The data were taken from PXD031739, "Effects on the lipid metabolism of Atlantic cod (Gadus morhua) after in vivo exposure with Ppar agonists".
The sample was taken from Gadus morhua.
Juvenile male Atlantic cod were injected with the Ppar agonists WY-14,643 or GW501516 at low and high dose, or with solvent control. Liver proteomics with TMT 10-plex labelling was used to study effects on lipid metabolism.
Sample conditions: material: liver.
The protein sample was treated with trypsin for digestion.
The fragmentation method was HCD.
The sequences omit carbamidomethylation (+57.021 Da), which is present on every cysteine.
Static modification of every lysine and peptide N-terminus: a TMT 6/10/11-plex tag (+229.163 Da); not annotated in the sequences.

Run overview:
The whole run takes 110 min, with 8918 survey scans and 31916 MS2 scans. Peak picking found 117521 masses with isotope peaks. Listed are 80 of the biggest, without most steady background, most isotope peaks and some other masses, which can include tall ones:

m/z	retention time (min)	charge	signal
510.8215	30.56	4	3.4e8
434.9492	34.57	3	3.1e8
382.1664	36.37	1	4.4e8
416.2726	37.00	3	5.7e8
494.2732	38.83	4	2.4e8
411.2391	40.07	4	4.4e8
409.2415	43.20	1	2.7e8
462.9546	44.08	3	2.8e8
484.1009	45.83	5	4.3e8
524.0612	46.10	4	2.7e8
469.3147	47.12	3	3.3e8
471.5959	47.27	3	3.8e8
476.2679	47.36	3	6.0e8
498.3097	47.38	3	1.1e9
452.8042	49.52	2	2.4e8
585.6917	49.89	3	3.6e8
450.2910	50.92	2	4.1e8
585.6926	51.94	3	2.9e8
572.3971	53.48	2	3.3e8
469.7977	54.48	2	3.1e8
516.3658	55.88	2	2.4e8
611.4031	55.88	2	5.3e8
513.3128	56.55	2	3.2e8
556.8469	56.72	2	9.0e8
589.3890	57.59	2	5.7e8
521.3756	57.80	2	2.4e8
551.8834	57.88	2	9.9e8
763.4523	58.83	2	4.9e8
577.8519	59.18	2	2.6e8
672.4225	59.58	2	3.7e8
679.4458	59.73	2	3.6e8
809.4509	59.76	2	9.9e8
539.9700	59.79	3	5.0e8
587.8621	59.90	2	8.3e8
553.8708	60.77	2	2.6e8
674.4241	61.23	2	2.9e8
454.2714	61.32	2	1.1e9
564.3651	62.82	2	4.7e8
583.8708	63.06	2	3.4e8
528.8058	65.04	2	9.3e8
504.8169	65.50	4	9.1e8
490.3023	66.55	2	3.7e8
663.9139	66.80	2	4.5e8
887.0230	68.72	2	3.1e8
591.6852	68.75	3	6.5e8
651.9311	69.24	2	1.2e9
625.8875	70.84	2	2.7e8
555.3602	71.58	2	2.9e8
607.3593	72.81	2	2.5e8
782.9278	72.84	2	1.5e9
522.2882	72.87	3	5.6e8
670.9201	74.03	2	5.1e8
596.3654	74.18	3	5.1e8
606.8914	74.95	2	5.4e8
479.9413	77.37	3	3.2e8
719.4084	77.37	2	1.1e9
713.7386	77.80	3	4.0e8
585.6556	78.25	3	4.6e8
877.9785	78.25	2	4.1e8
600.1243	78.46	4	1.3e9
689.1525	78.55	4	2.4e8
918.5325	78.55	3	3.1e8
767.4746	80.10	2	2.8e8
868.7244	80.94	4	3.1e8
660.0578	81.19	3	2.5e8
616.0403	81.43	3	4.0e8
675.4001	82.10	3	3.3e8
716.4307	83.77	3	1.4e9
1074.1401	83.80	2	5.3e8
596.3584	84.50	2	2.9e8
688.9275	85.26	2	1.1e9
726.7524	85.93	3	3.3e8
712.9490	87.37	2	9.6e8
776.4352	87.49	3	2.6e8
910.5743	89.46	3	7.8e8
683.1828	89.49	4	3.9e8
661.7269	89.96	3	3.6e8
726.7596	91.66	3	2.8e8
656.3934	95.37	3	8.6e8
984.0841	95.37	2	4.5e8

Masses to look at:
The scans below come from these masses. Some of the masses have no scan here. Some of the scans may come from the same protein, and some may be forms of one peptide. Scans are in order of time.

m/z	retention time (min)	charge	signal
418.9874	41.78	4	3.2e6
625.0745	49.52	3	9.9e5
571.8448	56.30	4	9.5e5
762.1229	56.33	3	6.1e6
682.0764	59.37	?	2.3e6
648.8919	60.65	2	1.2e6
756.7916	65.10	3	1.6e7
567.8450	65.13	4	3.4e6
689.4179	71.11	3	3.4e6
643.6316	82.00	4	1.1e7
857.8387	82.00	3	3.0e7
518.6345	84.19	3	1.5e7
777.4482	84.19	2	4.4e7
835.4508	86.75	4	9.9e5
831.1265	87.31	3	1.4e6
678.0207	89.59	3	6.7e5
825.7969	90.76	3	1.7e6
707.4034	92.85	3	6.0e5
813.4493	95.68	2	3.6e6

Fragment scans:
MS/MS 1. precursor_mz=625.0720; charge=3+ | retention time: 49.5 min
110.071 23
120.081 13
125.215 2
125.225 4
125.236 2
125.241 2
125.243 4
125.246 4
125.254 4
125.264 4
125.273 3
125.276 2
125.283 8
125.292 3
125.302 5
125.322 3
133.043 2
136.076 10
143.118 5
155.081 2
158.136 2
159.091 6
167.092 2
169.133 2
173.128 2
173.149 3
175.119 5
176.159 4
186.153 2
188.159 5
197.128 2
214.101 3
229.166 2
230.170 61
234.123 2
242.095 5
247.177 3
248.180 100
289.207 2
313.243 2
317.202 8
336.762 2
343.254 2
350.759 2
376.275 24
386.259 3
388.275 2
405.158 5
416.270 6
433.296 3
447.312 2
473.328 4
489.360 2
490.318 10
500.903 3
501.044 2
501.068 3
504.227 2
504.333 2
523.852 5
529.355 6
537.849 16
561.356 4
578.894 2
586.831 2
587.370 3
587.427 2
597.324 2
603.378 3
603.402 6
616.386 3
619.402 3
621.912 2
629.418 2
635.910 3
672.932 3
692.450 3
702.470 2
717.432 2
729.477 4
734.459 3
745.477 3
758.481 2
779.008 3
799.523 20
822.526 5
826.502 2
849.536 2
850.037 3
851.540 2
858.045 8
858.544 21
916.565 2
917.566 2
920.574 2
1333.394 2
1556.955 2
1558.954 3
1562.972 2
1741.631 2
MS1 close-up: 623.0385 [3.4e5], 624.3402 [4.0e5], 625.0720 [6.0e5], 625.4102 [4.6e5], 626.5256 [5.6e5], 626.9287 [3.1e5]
Top candidate: SVLSTKPVLNK (near certain)
Source protein: Acid ceramidase (asah1b, A0A8C4YXB5)
Fragment annotation: 230.170 [intact tag]; 289.207 [a1]; 317.202 [b1]; 376.275 [y1]; 388.275 [a2]; 416.270 [b2]; 490.318 [y2]; 529.355 [b3]; 537.849 [b6²⁺]; 578.894 [y6²⁺]; 603.402 [y3]; 616.386 [b4]; 619.402 [precursor-NH3³⁺]; 629.418 [y7²⁺]; 635.910 [b8²⁺]; 672.932 [y8²⁺]; 692.450 [b9²⁺]; 702.470 [y4]; 717.432 [b5]; 729.477 [y9²⁺]; 779.008 [y10²⁺]; 799.523 [y5]

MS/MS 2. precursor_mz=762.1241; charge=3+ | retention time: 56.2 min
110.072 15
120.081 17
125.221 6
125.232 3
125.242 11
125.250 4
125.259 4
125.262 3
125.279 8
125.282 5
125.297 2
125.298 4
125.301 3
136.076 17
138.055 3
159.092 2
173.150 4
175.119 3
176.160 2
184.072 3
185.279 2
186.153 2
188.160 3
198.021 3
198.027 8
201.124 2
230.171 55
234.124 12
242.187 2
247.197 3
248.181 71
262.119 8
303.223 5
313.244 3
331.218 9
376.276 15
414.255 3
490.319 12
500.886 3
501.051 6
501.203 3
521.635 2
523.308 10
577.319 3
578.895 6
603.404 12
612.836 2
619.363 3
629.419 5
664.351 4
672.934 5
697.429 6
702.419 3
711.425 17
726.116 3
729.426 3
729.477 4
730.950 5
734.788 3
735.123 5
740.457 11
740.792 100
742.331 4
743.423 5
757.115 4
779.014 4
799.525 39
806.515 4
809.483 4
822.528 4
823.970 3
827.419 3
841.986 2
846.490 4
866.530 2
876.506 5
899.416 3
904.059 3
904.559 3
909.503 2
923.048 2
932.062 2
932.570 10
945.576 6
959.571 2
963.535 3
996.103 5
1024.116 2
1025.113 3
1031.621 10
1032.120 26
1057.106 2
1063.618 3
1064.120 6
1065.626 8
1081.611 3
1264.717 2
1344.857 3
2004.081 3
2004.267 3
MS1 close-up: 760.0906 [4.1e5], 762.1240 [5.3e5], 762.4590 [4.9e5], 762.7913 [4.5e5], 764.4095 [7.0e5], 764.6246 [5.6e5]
Relative to scan 1, the neutral mass is about 411.16 Da heavier. Shared peaks include that scan's y2, y3, y5, y6²⁺, y7²⁺, y8²⁺, y9²⁺ and y10²⁺. Shifted by that mass, divided by the ion's charge: scan 1's b2 to 827.419 (b5 here), b6²⁺ to 743.423 (b9²⁺ here).
Top candidate: TM(+15.99)YSVLSTKPVLNK (near certain)
Source protein: Acid ceramidase (asah1b, A0A8C4YXB5)
Fragment annotation: 136.076 [imm Y]; 230.171 [intact tag]; 303.223 [a1]; 331.218 [b1]; 376.276 [y1]; 414.255 [b2-CH4SO]; 490.319 [y2]; 577.319 [b3-CH4SO]; 578.895 [y6²⁺]; 603.404 [y3]; 629.419 [y7²⁺]; 664.351 [b4-CH4SO]; 672.934 [y8²⁺]; 729.477 [y9²⁺]; 740.792 [precursor-CH4SO³⁺]; 743.423 [b9²⁺]; 779.014 [y10²⁺]; 799.525 [y5]; 822.528 [y11²⁺]; 827.419 [b5]; 876.506 [b6-CH4SO]; 904.059 [y12²⁺]; 904.559 [y12²⁺ iso1]; 963.535 [b7-CH4SO]; 1344.857 [y8]

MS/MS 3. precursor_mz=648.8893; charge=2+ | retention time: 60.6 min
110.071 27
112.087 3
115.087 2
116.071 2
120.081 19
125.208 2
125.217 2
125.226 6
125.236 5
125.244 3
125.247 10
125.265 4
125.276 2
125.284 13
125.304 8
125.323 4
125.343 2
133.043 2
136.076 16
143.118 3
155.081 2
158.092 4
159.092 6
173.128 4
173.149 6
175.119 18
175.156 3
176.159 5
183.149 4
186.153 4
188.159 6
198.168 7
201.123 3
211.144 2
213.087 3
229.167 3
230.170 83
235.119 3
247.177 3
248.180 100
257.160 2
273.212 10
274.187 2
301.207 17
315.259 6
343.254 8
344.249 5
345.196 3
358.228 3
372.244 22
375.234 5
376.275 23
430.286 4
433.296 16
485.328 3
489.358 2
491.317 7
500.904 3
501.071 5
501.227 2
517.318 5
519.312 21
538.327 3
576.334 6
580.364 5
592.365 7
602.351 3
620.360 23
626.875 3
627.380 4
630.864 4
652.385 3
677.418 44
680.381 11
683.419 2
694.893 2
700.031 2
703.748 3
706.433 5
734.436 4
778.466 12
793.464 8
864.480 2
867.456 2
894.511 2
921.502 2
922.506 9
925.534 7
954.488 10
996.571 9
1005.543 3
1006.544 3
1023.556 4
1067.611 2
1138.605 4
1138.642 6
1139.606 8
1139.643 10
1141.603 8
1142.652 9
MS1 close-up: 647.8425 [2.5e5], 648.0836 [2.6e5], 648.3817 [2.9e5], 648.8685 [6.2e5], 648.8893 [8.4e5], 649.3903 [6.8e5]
Top candidate: AAFTPFGK (near certain)
Source protein: Nucleolysin TIAR (A0A8C5B7V6)
Fragment annotation: 120.081 [imm F]; 230.170 [intact tag]; 273.212 [a1]; 301.207 [b1]; 344.249 [a2]; 372.244 [b2]; 376.275 [y1]; 433.296 [y2]; 491.317 [a3]; 519.312 [b3]; 580.364 [y3]; 592.365 [a4]; 602.351 [b4-H2O]; 620.360 [b4]; 677.418 [y4]; 778.466 [y5]; 864.480 [b6]; 921.502 [b7]; 925.534 [y6]; 996.571 [y7]
Likely co-fragmented peptide: LSSYLETVR, 2+, precursor 648.87. Ions: 175.119 [y1]; 274.187 [y2]; 375.234 [y3]; 430.286 [b2]; 517.318 [b3]; 680.381 [b4]; 793.464 [b5]; 867.456 [y7]; 922.506 [b6]; 954.488 [y8]; 1023.556 [b7]

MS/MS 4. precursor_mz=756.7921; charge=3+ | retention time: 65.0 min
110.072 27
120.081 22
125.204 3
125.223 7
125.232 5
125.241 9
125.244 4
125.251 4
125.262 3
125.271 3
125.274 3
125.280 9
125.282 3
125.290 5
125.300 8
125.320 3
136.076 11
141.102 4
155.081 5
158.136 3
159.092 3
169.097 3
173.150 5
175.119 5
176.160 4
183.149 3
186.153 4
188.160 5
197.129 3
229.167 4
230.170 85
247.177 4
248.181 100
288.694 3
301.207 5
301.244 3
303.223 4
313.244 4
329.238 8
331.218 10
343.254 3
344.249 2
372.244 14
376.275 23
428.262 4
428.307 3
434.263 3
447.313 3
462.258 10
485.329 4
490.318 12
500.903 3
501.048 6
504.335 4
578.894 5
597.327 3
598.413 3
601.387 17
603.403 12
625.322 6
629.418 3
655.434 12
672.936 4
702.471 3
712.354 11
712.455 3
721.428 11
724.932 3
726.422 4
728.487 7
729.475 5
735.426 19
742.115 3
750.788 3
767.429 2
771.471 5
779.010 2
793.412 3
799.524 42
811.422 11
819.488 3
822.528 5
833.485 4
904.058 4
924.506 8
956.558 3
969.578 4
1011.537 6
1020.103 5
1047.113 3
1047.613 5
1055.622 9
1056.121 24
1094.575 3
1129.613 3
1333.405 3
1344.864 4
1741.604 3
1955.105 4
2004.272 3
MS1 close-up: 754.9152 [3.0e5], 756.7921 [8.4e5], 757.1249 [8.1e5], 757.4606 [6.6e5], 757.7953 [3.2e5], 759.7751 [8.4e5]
Against scan 2, this peptide measures about 16.00 Da lighter. The peaks in common include that scan's y6²⁺, y7²⁺, y8, y8²⁺, y9²⁺, y10²⁺, y11²⁺ and y12²⁺. Shifted by that mass, divided by the ion's charge: that scan's b5 to 811.422, b9²⁺ to 735.426.
Top candidate: TMYSVLSTKPVLNK (near certain)
Source protein: Acid ceramidase (asah1b, A0A8C4YXB5)
Fragment annotation: 136.076 [imm Y]; 230.170 [intact tag]; 303.223 [a1]; 331.218 [b1]; 376.275 [y1]; 434.263 [a2]; 462.258 [b2]; 490.318 [y2]; 578.894 [y6²⁺]; 597.327 [a3]; 603.403 [y3]; 625.322 [b3]; 629.418 [y7²⁺]; 655.434 [TKPV internal]; 672.936 [y8²⁺]; 702.471 [y4]; 712.354 [b4]; 726.422 [b9-H2O²⁺]; 729.475 [y9²⁺]; 735.426 [b9²⁺]; 750.788 [precursor-H2O³⁺]; 779.010 [y10²⁺]; 793.412 [b5-H2O]; 799.524 [y5]; 811.422 [b5]; 822.528 [y11²⁺]; 833.485 [b11²⁺]; 904.058 [y12²⁺]; 924.506 [b6]; 969.578 [y13²⁺]; 1011.537 [b7]; 1094.575 [b8-H2O]; 1344.864 [y8]

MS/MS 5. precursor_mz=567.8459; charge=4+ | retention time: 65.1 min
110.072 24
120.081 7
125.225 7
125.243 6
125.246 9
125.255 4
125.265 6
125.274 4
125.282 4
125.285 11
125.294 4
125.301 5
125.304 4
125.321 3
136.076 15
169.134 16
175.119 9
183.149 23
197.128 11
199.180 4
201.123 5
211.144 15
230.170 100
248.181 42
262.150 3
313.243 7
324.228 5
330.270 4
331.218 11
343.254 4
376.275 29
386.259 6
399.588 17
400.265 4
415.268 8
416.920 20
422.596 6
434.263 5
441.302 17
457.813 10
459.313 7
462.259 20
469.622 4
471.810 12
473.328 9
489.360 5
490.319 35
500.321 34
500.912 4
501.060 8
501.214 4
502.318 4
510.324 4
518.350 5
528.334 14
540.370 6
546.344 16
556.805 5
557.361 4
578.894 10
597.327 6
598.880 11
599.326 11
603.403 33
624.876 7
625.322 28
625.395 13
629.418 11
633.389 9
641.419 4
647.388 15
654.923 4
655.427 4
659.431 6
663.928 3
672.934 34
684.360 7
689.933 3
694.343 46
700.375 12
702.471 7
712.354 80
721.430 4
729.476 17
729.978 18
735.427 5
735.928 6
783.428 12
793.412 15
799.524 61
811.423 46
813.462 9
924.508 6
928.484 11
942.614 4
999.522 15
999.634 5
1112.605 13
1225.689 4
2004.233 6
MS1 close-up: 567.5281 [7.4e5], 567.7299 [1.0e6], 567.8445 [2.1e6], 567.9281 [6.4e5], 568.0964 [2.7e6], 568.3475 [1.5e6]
Same neutral mass as scan 4, in a different charge state and at about the same time. Shared peaks include that scan's y2, y3, y4, y5, y6²⁺, y7²⁺, y8²⁺ and y9²⁺.
Top candidate: TMYSVLSTKPVLNK (near certain)
Source protein: Acid ceramidase (asah1b, A0A8C4YXB5)
Fragment annotation: 136.076 [imm Y]; 169.134 [PV-CO internal]; 197.128 [PV internal]; 201.123 [LS internal]; 230.170 [intact tag]; 331.218 [b1]; 376.275 [y1]; 400.265 [y5²⁺]; 434.263 [a2]; 441.302 [TK-H2O internal]; 459.313 [TK internal]; 462.259 [b2]; 490.319 [y2]; 528.334 [STK-H2O internal]; 546.344 [STK internal]; 578.894 [y6²⁺]; 597.327 [a3]; 603.403 [y3]; 625.322 [b3]; 629.418 [y7²⁺]; 659.431 [LSTK internal]; 663.928 [y8-H2O²⁺]; 672.934 [y8²⁺]; 684.360 [a4]; 694.343 [b4-H2O]; 702.471 [y4]; 712.354 [b4]; 729.476 [y9²⁺]; 729.978 [y9²⁺ iso1]; 735.427 [b9²⁺]; 735.928 [b9²⁺ iso1]; 783.428 [a5]; 793.412 [b5-H2O]; 799.524 [y5]; 811.423 [b5]; 924.508 [b6]

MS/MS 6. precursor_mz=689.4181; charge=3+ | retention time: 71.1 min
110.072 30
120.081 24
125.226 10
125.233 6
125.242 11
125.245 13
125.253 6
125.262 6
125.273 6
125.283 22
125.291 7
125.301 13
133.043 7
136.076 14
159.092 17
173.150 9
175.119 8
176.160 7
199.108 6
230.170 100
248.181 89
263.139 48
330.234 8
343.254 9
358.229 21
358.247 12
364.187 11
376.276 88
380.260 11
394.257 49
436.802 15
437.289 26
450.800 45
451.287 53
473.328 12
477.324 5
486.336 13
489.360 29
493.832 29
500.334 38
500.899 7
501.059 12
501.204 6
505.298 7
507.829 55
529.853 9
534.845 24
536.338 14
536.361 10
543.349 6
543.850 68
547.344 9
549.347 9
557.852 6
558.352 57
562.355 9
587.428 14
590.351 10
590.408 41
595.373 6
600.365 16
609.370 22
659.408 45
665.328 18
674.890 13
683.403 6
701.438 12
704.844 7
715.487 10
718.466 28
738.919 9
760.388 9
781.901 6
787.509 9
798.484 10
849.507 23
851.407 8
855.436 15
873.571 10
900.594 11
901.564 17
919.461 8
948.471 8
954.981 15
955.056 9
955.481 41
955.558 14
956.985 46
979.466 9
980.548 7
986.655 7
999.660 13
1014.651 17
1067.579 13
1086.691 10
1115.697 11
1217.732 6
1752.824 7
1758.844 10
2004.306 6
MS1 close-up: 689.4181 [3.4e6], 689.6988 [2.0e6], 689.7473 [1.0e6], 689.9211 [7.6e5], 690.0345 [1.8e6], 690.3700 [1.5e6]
Top candidate: KAELVSMMQTIK (near certain)
Source protein: Acid ceramidase (asah1b, A0A8C4YXB5)
Fragment annotation: 230.170 [intact tag]; 376.276 [y1]; 394.257 [b3²⁺]; 450.800 [b4²⁺]; 489.360 [y2]; 500.334 [b5²⁺]; 534.845 [b6-H2O²⁺]; 543.850 [b6²⁺]; 587.428 [b1]; 590.408 [y3]; 600.365 [b7-H2O²⁺]; 609.370 [b7²⁺]; 674.890 [b8²⁺]; 701.438 [y4-NH3]; 718.466 [y4]; 738.919 [b9²⁺]; 787.509 [b3]; 849.507 [y5]; 900.594 [b4]; 980.548 [y6]; 999.660 [b5]; 1067.579 [y7]; 1086.691 [b6]; 1217.732 [b7]

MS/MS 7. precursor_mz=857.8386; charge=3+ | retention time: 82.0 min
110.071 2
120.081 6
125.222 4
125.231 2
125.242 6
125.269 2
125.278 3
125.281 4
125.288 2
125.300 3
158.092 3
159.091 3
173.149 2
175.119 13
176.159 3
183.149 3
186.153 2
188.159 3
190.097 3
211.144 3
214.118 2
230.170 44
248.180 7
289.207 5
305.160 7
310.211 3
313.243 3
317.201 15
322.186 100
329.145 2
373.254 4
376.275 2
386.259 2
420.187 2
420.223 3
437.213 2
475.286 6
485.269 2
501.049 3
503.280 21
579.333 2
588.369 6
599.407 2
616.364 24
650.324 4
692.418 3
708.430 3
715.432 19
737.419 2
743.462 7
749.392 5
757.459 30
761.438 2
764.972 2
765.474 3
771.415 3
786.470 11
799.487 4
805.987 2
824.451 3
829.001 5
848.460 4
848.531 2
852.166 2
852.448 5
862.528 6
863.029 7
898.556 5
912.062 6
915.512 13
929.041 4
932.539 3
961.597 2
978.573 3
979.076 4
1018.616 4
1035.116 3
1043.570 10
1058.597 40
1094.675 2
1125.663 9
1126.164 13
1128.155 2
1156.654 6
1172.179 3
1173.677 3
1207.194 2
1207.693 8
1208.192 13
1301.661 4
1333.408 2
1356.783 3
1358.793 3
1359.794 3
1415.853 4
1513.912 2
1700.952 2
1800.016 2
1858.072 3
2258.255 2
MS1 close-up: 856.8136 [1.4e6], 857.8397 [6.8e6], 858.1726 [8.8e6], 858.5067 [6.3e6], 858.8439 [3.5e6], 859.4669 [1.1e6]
Top candidate: SWIVAEQLKPLVVNVDFR (near certain)
Source protein: Acid ceramidase (asah1b, A0A8C4YXB5)
Fragment annotation: 120.081 [imm F]; 158.092 [y1-NH3]; 159.091 [imm W]; 175.119 [y1]; 183.149 [PL-CO internal]; 211.144 [PL internal]; 214.118 [VN internal]; 230.170 [intact tag]; 289.207 [a1]; 305.160 [y2-NH3]; 310.211 [PLV internal]; 317.201 [b1]; 322.186 [y2]; 329.145 [AEQ internal]; 420.187 [y3-NH3]; 437.213 [y3]; 475.286 [a2]; 485.269 [b2-H2O]; 503.280 [b2]; 588.369 [a3]; 599.407 [QLK internal]; 616.364 [b3]; 650.324 [y5]; 708.430 [y10²⁺]; 715.432 [b4]; 749.392 [y6]; 757.459 [b9²⁺]; 764.972 [y11²⁺]; 765.474 [y11²⁺ iso1]; 786.470 [b5]; 805.987 [b10²⁺]; 829.001 [y12²⁺]; 848.460 [y7]; 852.166 [precursor-NH3³⁺]; 862.528 [b11²⁺]; 863.029 [b11²⁺ iso1]; 912.062 [b12²⁺]; 915.512 [b6]; 929.041 [y14²⁺]; 961.597 [b13²⁺]; 978.573 [y15²⁺]; 979.076 [y15²⁺ iso1]; 1018.616 [b14²⁺]; 1035.116 [y16²⁺]; 1043.570 [b7]; 1058.597 [y9]; 1125.663 [b16²⁺]; 1126.164 [b16²⁺ iso1]; 1128.155 [y17²⁺]; 1156.654 [b8]; 1415.853 [y10]; 1513.912 [b9]

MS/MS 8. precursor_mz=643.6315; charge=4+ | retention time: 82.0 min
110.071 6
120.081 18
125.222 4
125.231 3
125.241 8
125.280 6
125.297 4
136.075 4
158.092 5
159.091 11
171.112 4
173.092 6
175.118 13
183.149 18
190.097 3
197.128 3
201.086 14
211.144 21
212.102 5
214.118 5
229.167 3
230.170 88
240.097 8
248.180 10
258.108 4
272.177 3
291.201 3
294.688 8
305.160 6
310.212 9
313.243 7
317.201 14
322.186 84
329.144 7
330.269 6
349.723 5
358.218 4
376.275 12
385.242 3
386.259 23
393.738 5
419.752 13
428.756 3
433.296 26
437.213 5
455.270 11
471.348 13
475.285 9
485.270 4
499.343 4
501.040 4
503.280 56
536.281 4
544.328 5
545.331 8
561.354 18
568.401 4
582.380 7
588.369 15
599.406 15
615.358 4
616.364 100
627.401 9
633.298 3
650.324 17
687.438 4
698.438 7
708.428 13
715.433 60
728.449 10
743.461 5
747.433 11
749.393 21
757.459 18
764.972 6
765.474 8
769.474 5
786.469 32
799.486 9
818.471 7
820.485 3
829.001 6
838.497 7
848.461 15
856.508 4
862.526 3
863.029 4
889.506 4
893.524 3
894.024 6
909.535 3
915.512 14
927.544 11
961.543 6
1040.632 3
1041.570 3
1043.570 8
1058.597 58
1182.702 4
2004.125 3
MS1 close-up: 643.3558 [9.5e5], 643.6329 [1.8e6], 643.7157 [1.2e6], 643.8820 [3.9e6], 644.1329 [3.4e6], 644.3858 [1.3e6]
Same neutral mass as scan 7, in a different charge state and at about the same time. Recurring here: scan 7's y3, y5, y6, y7, y9, y10²⁺, y11²⁺ and y12²⁺.
Top candidate: SWIVAEQLKPLVVNVDFR (near certain)
Source protein: Acid ceramidase (asah1b, A0A8C4YXB5)
Fragment annotation: 120.081 [imm F]; 158.092 [y1-NH3]; 159.091 [imm W]; 171.112 [VA internal]; 173.092 [AE-CO internal]; 175.118 [y1]; 183.149 [PL-CO internal]; 201.086 [AE internal]; 211.144 [PL internal]; 214.118 [VN internal]; 230.170 [intact tag]; 240.097 [EQ-H2O internal]; 258.108 [EQ internal]; 305.160 [y2-NH3]; 310.212 [PLV internal]; 317.201 [b1]; 322.186 [y2]; 329.144 [AEQ internal]; 437.213 [y3]; 471.348 [LK internal]; 475.285 [a2]; 485.270 [b2-H2O]; 503.280 [b2]; 536.281 [y4]; 568.401 [LKP internal]; 588.369 [a3]; 599.406 [QLK internal]; 616.364 [b3]; 633.298 [y5-NH3]; 650.324 [y5]; 687.438 [a4]; 708.428 [y10²⁺]; 715.433 [b4]; 728.449 [EQLK internal]; 749.393 [y6]; 757.459 [b9²⁺]; 764.972 [y11²⁺]; 765.474 [y11²⁺ iso1]; 786.469 [b5]; 820.485 [y12-NH3²⁺]; 829.001 [y12²⁺]; 848.461 [y7]; 862.526 [b11²⁺]; 863.029 [b11²⁺ iso1]; 893.524 [y13²⁺]; 894.024 [y13²⁺ iso1]; 915.512 [b6]; 961.543 [y8]; 1041.570 [y9-NH3]; 1043.570 [b7]; 1058.597 [y9]

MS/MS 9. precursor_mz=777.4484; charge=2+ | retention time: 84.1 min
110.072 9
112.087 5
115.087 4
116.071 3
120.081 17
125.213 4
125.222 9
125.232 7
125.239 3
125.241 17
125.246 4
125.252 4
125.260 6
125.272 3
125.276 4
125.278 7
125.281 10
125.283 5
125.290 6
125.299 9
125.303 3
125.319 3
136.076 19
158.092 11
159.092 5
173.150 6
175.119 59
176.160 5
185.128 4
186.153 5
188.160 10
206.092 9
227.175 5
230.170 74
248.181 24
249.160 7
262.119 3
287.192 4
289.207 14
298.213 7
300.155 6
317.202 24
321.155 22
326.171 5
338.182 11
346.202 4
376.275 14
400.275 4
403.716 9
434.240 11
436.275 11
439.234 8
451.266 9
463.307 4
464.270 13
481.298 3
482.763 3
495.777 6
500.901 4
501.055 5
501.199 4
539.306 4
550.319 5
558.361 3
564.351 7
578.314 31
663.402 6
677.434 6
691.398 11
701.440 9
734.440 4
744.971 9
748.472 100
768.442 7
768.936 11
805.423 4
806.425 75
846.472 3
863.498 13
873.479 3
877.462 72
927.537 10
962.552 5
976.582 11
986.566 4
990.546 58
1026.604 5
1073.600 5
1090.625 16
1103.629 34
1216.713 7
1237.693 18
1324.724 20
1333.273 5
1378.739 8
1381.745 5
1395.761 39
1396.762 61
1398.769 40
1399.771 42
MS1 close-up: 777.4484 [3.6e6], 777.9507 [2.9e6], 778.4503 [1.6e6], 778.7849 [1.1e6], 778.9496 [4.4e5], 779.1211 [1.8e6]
Top candidate: SFNLDALLLYR (near certain)
Source protein: Ependymin (A0A8C4ZDI5)
Fragment annotation: 112.087 [imm R-NH3]; 120.081 [imm F]; 136.076 [imm Y]; 158.092 [y1-NH3]; 175.119 [y1]; 185.128 [AL internal]; 227.175 [LL internal]; 230.170 [intact tag]; 262.119 [FN internal]; 289.207 [a1]; 298.213 [ALL internal]; 300.155 [LDA internal]; 317.202 [b1]; 321.155 [y2-NH3]; 338.182 [y2]; 434.240 [y3-NH3]; 436.275 [a2]; 451.266 [y3]; 464.270 [b2]; 550.319 [a3]; 564.351 [y4]; 578.314 [b3]; 663.402 [a4]; 677.434 [y5]; 691.398 [b4]; 748.472 [y6]; 768.442 [precursor-H2O²⁺]; 768.936 [precursor-NH3²⁺]; 806.425 [b5]; 846.472 [y7-NH3]; 863.498 [y7]; 877.462 [b6]; 962.552 [a7]; 976.582 [y8]; 990.546 [b7]; 1073.600 [y9-NH3]; 1090.625 [y9]; 1103.629 [b8]; 1216.713 [b9]; 1237.693 [y10]

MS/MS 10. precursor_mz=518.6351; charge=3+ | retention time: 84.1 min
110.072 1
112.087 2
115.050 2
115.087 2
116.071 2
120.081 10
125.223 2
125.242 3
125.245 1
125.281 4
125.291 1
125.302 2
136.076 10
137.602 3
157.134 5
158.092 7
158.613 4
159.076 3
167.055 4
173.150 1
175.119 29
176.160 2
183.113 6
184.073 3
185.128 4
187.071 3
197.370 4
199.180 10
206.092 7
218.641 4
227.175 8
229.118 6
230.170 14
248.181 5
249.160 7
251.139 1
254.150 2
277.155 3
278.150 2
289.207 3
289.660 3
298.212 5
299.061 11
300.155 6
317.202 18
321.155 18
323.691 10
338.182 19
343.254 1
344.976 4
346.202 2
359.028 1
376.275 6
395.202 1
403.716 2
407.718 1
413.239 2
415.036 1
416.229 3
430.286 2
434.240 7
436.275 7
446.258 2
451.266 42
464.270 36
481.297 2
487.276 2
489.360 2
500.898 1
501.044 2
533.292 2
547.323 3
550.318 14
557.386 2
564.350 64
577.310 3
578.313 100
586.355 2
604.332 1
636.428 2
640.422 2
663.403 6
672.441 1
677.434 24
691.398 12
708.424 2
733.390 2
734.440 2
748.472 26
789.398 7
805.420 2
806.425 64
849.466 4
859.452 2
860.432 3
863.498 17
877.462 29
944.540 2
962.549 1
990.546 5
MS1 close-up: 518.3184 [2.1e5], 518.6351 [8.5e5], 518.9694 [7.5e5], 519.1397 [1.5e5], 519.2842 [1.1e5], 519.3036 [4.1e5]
The same neutral mass as scan 9, in a different charge state and at about the same time. The peaks in common include scan 9's b7, y1, y2, y3, y4, y5, y6 and y7.
Top candidate: SFNLDALLLYR (near certain)
Source protein: Ependymin (A0A8C4ZDI5)
Fragment annotation: 112.087 [imm R-NH3]; 120.081 [imm F]; 136.076 [imm Y]; 157.134 [AL-CO internal]; 158.092 [y1-NH3]; 159.076 [DA-CO internal]; 175.119 [y1]; 185.128 [AL internal]; 187.071 [DA internal]; 199.180 [LL-CO internal]; 227.175 [LL internal]; 229.118 [LD internal]; 230.170 [intact tag]; 249.160 [LY-CO internal]; 277.155 [LY internal]; 289.207 [a1]; 298.212 [ALL internal]; 300.155 [LDA internal]; 317.202 [b1]; 321.155 [y2-NH3]; 338.182 [y2]; 413.239 [y10³⁺]; 434.240 [y3-NH3]; 436.275 [a2]; 446.258 [b2-H2O]; 451.266 [y3]; 464.270 [b2]; 547.323 [y4-NH3]; 550.318 [a3]; 564.350 [y4]; 578.313 [b3]; 663.403 [a4]; 677.434 [y5]; 691.398 [b4]; 748.472 [y6]; 789.398 [b5-NH3]; 806.425 [b5]; 849.466 [a6]; 859.452 [b6-H2O]; 860.432 [b6-NH3]; 863.498 [y7]; 877.462 [b6]; 962.549 [a7]; 990.546 [b7]

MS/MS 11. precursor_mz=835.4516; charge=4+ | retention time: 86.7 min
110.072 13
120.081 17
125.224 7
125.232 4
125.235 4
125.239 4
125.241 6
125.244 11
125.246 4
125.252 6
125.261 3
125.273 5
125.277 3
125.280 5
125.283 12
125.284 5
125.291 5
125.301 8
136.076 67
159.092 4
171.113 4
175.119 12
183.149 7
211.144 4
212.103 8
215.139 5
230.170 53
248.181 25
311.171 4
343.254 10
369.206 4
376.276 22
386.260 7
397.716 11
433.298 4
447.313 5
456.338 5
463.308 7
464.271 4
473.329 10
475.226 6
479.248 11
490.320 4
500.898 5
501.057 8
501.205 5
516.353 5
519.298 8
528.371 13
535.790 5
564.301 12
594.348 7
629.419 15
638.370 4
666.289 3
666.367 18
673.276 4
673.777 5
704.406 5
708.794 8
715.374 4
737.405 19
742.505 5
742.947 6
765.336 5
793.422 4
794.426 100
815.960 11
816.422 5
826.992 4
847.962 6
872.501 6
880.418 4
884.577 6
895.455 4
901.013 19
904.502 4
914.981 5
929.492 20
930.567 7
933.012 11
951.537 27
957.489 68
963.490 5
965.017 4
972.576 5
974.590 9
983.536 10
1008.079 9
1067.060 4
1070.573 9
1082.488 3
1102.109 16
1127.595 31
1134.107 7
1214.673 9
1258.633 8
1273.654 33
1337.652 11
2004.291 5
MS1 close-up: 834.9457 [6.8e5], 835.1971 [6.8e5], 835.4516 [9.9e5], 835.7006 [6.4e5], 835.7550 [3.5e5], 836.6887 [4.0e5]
Top candidate: STTFAGYIGMLTGIKPNVFTLTM(+15.99)NER at M+2 (near certain)
Source protein: Acid ceramidase (asah1b, A0A8C4YXB5)
Fragment annotation: 120.081 [imm F]; 136.076 [imm Y]; 175.119 [y1]; 230.170 [intact tag]; 311.171 [PNV internal]; 519.298 [b3]; 528.371 [GIK internal]; 629.419 [TGIK internal]; 638.370 [a4]; 666.289 [y5]; 666.367 [b4]; 715.374 [y6-CH4SO]; 737.405 [b5]; 794.426 [b6]; 815.960 [y12-CH4SO²⁺]; 816.422 [y7-CH4SO]; 847.962 [y12²⁺]; 872.501 [y13-CH4SO²⁺]; 880.418 [y7]; 901.013 [y14-CH4SO²⁺]; 904.502 [y13²⁺]; 929.492 [a7]; 933.012 [y14²⁺]; 951.537 [y15-CH4SO²⁺]; 957.489 [b7]; 963.490 [y8-CH4SO]; 983.536 [y15²⁺]; 1070.573 [b8]; 1102.109 [y18-CH4SO²⁺]; 1127.595 [b9]; 1134.107 [y18²⁺]; 1258.633 [b10]; 1273.654 [y11-CH4SO]; 1337.652 [y11]

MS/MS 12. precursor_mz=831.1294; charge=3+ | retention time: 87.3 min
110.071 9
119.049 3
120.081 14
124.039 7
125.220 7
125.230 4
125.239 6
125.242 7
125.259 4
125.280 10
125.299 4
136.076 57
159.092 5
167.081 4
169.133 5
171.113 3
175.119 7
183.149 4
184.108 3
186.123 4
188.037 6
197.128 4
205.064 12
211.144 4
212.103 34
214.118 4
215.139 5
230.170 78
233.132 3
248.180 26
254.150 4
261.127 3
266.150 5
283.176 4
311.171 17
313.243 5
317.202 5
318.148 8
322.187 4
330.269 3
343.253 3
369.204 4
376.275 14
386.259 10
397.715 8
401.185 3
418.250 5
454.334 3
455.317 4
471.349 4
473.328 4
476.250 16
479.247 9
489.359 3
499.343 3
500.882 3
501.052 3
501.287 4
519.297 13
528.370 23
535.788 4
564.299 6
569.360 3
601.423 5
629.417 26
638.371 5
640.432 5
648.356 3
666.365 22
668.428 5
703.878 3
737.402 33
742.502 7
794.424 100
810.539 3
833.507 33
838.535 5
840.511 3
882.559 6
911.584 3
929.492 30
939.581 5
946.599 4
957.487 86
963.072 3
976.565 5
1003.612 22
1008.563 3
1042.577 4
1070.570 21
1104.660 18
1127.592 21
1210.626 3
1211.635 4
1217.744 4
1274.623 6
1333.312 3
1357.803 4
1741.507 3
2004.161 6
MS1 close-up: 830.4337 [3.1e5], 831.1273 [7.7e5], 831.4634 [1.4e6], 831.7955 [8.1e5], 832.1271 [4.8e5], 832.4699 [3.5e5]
Top candidate: STTFAGYIGM(+15.99)LTGIKPNVF (near certain)
Source protein: Acid ceramidase (asah1b, A0A8C4YXB5)
Fragment annotation: 120.081 [imm F]; 136.076 [imm Y]; 171.113 [IG internal]; 184.108 [PN-CO internal]; 186.123 [NV-CO internal]; 197.128 [LT-H2O internal]; 205.064 [GM(+15.99) internal]; 212.103 [PN internal]; 214.118 [NV internal]; 215.139 [LT internal]; 230.170 [intact tag]; 233.132 [M(+15.99)L-CO internal]; 261.127 [M(+15.99)L internal]; 311.171 [PNV internal]; 317.202 [b1]; 318.148 [IGM(+15.99) internal]; 418.250 [b2]; 455.317 [KP internal]; 471.349 [IK internal]; 476.250 [y4]; 501.287 [b3-H2O]; 519.297 [b3]; 528.370 [GIK internal]; 569.360 [KPN internal]; 629.417 [TGIK internal]; 638.371 [a4]; 648.356 [b4-H2O]; 666.365 [b4]; 668.428 [KPNV internal]; 737.402 [b5]; 794.424 [b6]; 833.507 [y5]; 929.492 [a7]; 946.599 [y6]; 957.487 [b7]; 1003.612 [y7]; 1008.563 [b15²⁺]; 1042.577 [a8]; 1070.570 [b8]; 1104.660 [y8]; 1127.592 [b9]; 1210.626 [b10-CH4SO]; 1211.635 [b10-CH4SO iso1]; 1217.744 [y9]; 1274.623 [b10]; 1357.803 [y11-CH4SO]

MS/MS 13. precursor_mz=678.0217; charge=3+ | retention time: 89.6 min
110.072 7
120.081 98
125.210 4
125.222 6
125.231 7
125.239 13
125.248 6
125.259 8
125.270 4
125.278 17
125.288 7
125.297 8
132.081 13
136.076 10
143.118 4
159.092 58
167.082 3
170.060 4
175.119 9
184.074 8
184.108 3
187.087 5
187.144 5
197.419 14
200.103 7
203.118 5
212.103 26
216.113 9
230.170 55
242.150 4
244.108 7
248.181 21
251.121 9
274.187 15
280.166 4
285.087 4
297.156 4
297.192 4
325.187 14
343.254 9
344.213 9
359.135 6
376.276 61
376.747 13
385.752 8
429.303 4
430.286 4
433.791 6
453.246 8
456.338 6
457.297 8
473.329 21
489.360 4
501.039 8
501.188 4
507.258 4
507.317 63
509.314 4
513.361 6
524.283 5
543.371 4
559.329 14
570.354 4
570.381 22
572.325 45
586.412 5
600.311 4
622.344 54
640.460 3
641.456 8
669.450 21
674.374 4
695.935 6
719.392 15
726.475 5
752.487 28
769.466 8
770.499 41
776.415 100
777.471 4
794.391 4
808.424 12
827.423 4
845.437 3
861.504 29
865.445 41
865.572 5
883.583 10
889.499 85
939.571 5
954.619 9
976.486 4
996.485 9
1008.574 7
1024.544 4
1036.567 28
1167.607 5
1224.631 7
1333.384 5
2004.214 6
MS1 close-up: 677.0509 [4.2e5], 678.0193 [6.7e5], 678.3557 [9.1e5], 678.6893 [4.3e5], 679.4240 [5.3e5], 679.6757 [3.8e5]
Top candidate: NLDFGLFMGWDMK (near certain)
Source protein: Acid ceramidase (asah1b, A0A8C4YXB5)
Fragment annotation: 120.081 [imm F]; 159.092 [imm W]; 216.113 [GW-CO internal]; 230.170 [intact tag]; 244.108 [GW internal]; 344.213 [b1]; 359.135 [GWD internal]; 376.276 [y1]; 429.303 [a2]; 457.297 [b2]; 507.317 [y2]; 572.325 [b3]; 622.344 [y3]; 719.392 [b4]; 776.415 [b5]; 808.424 [y4]; 861.504 [a6]; 865.445 [y5]; 889.499 [b6]; 996.485 [y6]; 1008.574 [a7]; 1036.567 [b7]; 1167.607 [b8]; 1224.631 [b9]

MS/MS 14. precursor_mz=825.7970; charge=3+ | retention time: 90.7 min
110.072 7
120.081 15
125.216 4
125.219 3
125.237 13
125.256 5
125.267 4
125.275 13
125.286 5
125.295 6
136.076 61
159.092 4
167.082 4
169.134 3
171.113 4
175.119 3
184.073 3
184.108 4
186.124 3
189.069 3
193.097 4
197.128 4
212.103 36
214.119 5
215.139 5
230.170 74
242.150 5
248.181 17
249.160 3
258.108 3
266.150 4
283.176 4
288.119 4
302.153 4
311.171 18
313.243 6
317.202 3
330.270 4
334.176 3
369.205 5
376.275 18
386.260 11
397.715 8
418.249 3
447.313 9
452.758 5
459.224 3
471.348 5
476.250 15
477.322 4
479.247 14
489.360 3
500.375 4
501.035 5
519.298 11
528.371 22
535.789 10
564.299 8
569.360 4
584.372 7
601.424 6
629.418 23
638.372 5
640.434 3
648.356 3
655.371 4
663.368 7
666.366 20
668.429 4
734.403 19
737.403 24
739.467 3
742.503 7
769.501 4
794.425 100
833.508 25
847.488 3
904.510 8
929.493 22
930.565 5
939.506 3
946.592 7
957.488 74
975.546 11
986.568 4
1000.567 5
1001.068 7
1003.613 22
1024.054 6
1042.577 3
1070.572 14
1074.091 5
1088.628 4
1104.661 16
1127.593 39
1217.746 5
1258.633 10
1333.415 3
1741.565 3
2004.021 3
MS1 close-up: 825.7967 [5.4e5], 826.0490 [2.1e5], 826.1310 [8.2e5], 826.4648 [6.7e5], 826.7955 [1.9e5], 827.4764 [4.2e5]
Relative to scan 12, this peptide measures about 16.00 Da lighter. Shared peaks include scan 12's b8, b9, y4, y5, y6, y7, y8 and y9. Shifted by that mass, divided by the ion's charge: that scan's b10 to 1258.633, b15²⁺ to 1000.567.
Top candidate: STTFAGYIGMLTGIKPNVF (near certain)
Source protein: Acid ceramidase (asah1b, A0A8C4YXB5)
Fragment annotation: 120.081 [imm F]; 136.076 [imm Y]; 171.113 [IG internal]; 184.108 [PN-CO internal]; 186.124 [NV-CO internal]; 189.069 [GM internal]; 197.128 [LT-H2O internal]; 212.103 [PN internal]; 214.119 [NV internal]; 215.139 [LT internal]; 230.170 [intact tag]; 302.153 [IGM internal]; 311.171 [PNV internal]; 317.202 [b1]; 334.176 [GYI internal]; 418.249 [b2]; 459.224 [y4-NH3]; 471.348 [IK internal]; 476.250 [y4]; 519.298 [b3]; 528.371 [GIK internal]; 569.360 [KPN internal]; 629.418 [TGIK internal]; 638.372 [a4]; 648.356 [b4-H2O]; 666.366 [b4]; 668.429 [KPNV internal]; 737.403 [b5]; 794.425 [b6]; 833.508 [y5]; 929.493 [a7]; 946.592 [y6]; 957.488 [b7]; 1000.567 [b15²⁺]; 1001.068 [b15²⁺ iso1]; 1003.613 [y7]; 1042.577 [a8]; 1070.572 [b8]; 1104.661 [y8]; 1127.593 [b9]; 1217.746 [y9]; 1258.633 [b10]

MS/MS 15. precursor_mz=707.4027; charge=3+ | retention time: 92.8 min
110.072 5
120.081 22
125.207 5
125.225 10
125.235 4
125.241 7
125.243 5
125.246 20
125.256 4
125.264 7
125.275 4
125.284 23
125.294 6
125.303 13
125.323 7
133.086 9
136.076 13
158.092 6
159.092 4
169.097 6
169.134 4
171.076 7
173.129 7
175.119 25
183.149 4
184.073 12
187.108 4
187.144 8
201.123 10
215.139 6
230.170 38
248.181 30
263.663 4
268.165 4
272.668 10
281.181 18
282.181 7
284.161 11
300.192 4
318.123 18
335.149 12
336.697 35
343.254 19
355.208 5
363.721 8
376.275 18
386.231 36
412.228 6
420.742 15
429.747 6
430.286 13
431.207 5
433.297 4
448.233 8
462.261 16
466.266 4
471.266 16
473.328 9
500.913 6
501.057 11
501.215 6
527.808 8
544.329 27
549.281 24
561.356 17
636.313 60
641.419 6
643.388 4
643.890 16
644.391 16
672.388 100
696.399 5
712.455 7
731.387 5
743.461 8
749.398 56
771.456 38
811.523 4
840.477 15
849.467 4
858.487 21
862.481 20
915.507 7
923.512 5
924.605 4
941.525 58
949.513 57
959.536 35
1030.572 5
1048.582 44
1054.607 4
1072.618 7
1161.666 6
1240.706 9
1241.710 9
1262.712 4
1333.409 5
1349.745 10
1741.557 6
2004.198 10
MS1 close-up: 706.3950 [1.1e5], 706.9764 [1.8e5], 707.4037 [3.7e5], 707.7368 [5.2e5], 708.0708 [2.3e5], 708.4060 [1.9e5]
Top candidate: LSNQVSTIVSLLSTLCR (near certain)
Source protein: E3 ubiquitin-protein ligase (HECTD1, A0A8C4Z552)
Fragment annotation: 158.092 [y1-NH3]; 169.097 [VS-H2O internal]; 173.129 [SL-CO internal]; 175.119 [y1]; 187.108 [VS internal]; 187.144 [TI-CO internal]; 201.123 [SL internal]; 215.139 [TI internal]; 230.170 [intact tag]; 282.181 [IVS-H2O internal]; 300.192 [IVS internal]; 318.123 [y2-NH3]; 335.149 [y2]; 343.254 [b1]; 430.286 [b2]; 431.207 [y3-NH3]; 448.233 [y3]; 544.329 [b3]; 549.281 [y4]; 636.313 [y5]; 644.391 [a4]; 672.388 [b4]; 731.387 [y6-H2O]; 743.461 [a5]; 749.398 [y6]; 771.456 [b5]; 840.477 [b6-H2O]; 858.487 [b6]; 862.481 [y7]; 941.525 [b7-H2O]; 949.513 [y8]; 959.536 [b7]; 1030.572 [y9-H2O]; 1048.582 [y9]; 1054.607 [b8-H2O]; 1072.618 [b8]; 1161.666 [y10]; 1240.706 [b10-H2O]; 1241.710 [b10-H2O iso1]; 1262.712 [y11]; 1349.745 [y12]

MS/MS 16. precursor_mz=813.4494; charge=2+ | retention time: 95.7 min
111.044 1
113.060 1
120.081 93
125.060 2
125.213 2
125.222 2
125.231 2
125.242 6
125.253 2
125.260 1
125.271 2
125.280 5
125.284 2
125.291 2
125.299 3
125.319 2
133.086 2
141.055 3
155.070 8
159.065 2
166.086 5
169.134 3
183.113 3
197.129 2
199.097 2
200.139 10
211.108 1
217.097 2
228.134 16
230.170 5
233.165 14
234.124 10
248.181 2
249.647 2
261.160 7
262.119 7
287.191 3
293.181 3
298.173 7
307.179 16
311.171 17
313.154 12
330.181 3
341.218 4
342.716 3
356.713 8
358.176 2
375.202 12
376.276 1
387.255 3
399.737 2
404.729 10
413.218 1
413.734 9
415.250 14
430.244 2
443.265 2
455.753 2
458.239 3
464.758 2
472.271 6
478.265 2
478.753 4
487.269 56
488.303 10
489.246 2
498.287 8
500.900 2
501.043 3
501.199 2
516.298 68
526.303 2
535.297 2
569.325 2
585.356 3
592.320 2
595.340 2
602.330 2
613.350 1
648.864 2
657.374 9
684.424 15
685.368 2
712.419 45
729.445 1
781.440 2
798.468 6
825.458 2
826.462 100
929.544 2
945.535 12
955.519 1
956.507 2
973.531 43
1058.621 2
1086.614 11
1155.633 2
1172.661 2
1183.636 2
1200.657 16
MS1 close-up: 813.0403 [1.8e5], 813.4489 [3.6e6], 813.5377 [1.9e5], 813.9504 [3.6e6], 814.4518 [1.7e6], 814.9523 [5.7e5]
Top candidate: GQTPVNFLNLFF (near certain)
Source protein: Ependymin (A0A8C4ZDI5)
Fragment annotation: 120.081 [imm F]; 166.086 [y1]; 169.134 [PV-CO internal]; 197.129 [PV internal]; 200.139 [LN-CO internal]; 228.134 [LN internal]; 230.170 [intact tag]; 233.165 [FL-CO internal]; 234.124 [NF-CO internal]; 261.160 [FL internal]; 262.119 [NF internal]; 287.191 [b1]; 298.173 [TPV internal]; 311.171 [PVN internal]; 313.154 [y2]; 341.218 [LNL internal]; 375.202 [NFL internal]; 387.255 [a2]; 415.250 [b2]; 458.239 [PVNF internal]; 488.303 [a3]; 489.246 [NFLN internal]; 498.287 [b3-H2O]; 516.298 [b3]; 585.356 [a4]; 595.340 [b4-H2O]; 613.350 [b4]; 684.424 [a5]; 685.368 [PVNFLN internal]; 712.419 [b5]; 798.468 [a6]; 826.462 [b6]; 945.535 [a7]; 955.519 [b7-H2O]; 956.507 [b7-NH3]; 973.531 [b7]; 1058.621 [a8]; 1086.614 [b8]; 1172.661 [a9]; 1183.636 [b9-NH3]; 1200.657 [b9]

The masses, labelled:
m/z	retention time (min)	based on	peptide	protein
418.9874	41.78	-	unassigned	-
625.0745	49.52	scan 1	SVLSTKPVLNK	asah1b
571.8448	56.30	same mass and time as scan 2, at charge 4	TM(+15.99)YSVLSTKPVLNK	asah1b
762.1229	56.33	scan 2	TM(+15.99)YSVLSTKPVLNK	asah1b
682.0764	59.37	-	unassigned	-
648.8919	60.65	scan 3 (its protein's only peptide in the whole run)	AAFTPFGK	Nucleolysin TIAR (A0A8C5B7V6) (rests on one peptide)
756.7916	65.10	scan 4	TMYSVLSTKPVLNK	asah1b
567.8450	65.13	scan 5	TMYSVLSTKPVLNK	asah1b
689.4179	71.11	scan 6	KAELVSMMQTIK	asah1b
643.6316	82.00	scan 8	SWIVAEQLKPLVVNVDFR	asah1b
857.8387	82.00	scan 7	SWIVAEQLKPLVVNVDFR	asah1b
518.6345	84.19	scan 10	SFNLDALLLYR	Ependymin (A0A8C4ZDI5)
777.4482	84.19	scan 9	SFNLDALLLYR	Ependymin (A0A8C4ZDI5)
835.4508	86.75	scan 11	STTFAGYIGMLTGIKPNVFTLTM(+15.99)NER at M+2	asah1b
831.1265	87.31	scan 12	STTFAGYIGM(+15.99)LTGIKPNVF	asah1b
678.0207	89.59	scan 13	NLDFGLFMGWDMK	asah1b
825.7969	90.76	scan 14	STTFAGYIGMLTGIKPNVF	asah1b
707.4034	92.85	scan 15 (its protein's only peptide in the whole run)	LSNQVSTIVSLLSTLCR	HECTD1 (rests on one peptide)
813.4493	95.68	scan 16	GQTPVNFLNLFF	Ependymin (A0A8C4ZDI5)

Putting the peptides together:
- Scans 1, 2, 4, 5, 6, 7, 8, 11, 12, 13 and 14: 7 peptides of Acid ceramidase (asah1b, A0A8C4YXB5). These scans cover residues 67-78, 157-169, 172-189, 198-223 and 350-363 of its 392 residues.
- Scans 9, 10 and 16: 2 peptides of Ependymin (A0A8C4ZDI5). These scans cover residues 51-61 and 181-192 of its 192 residues.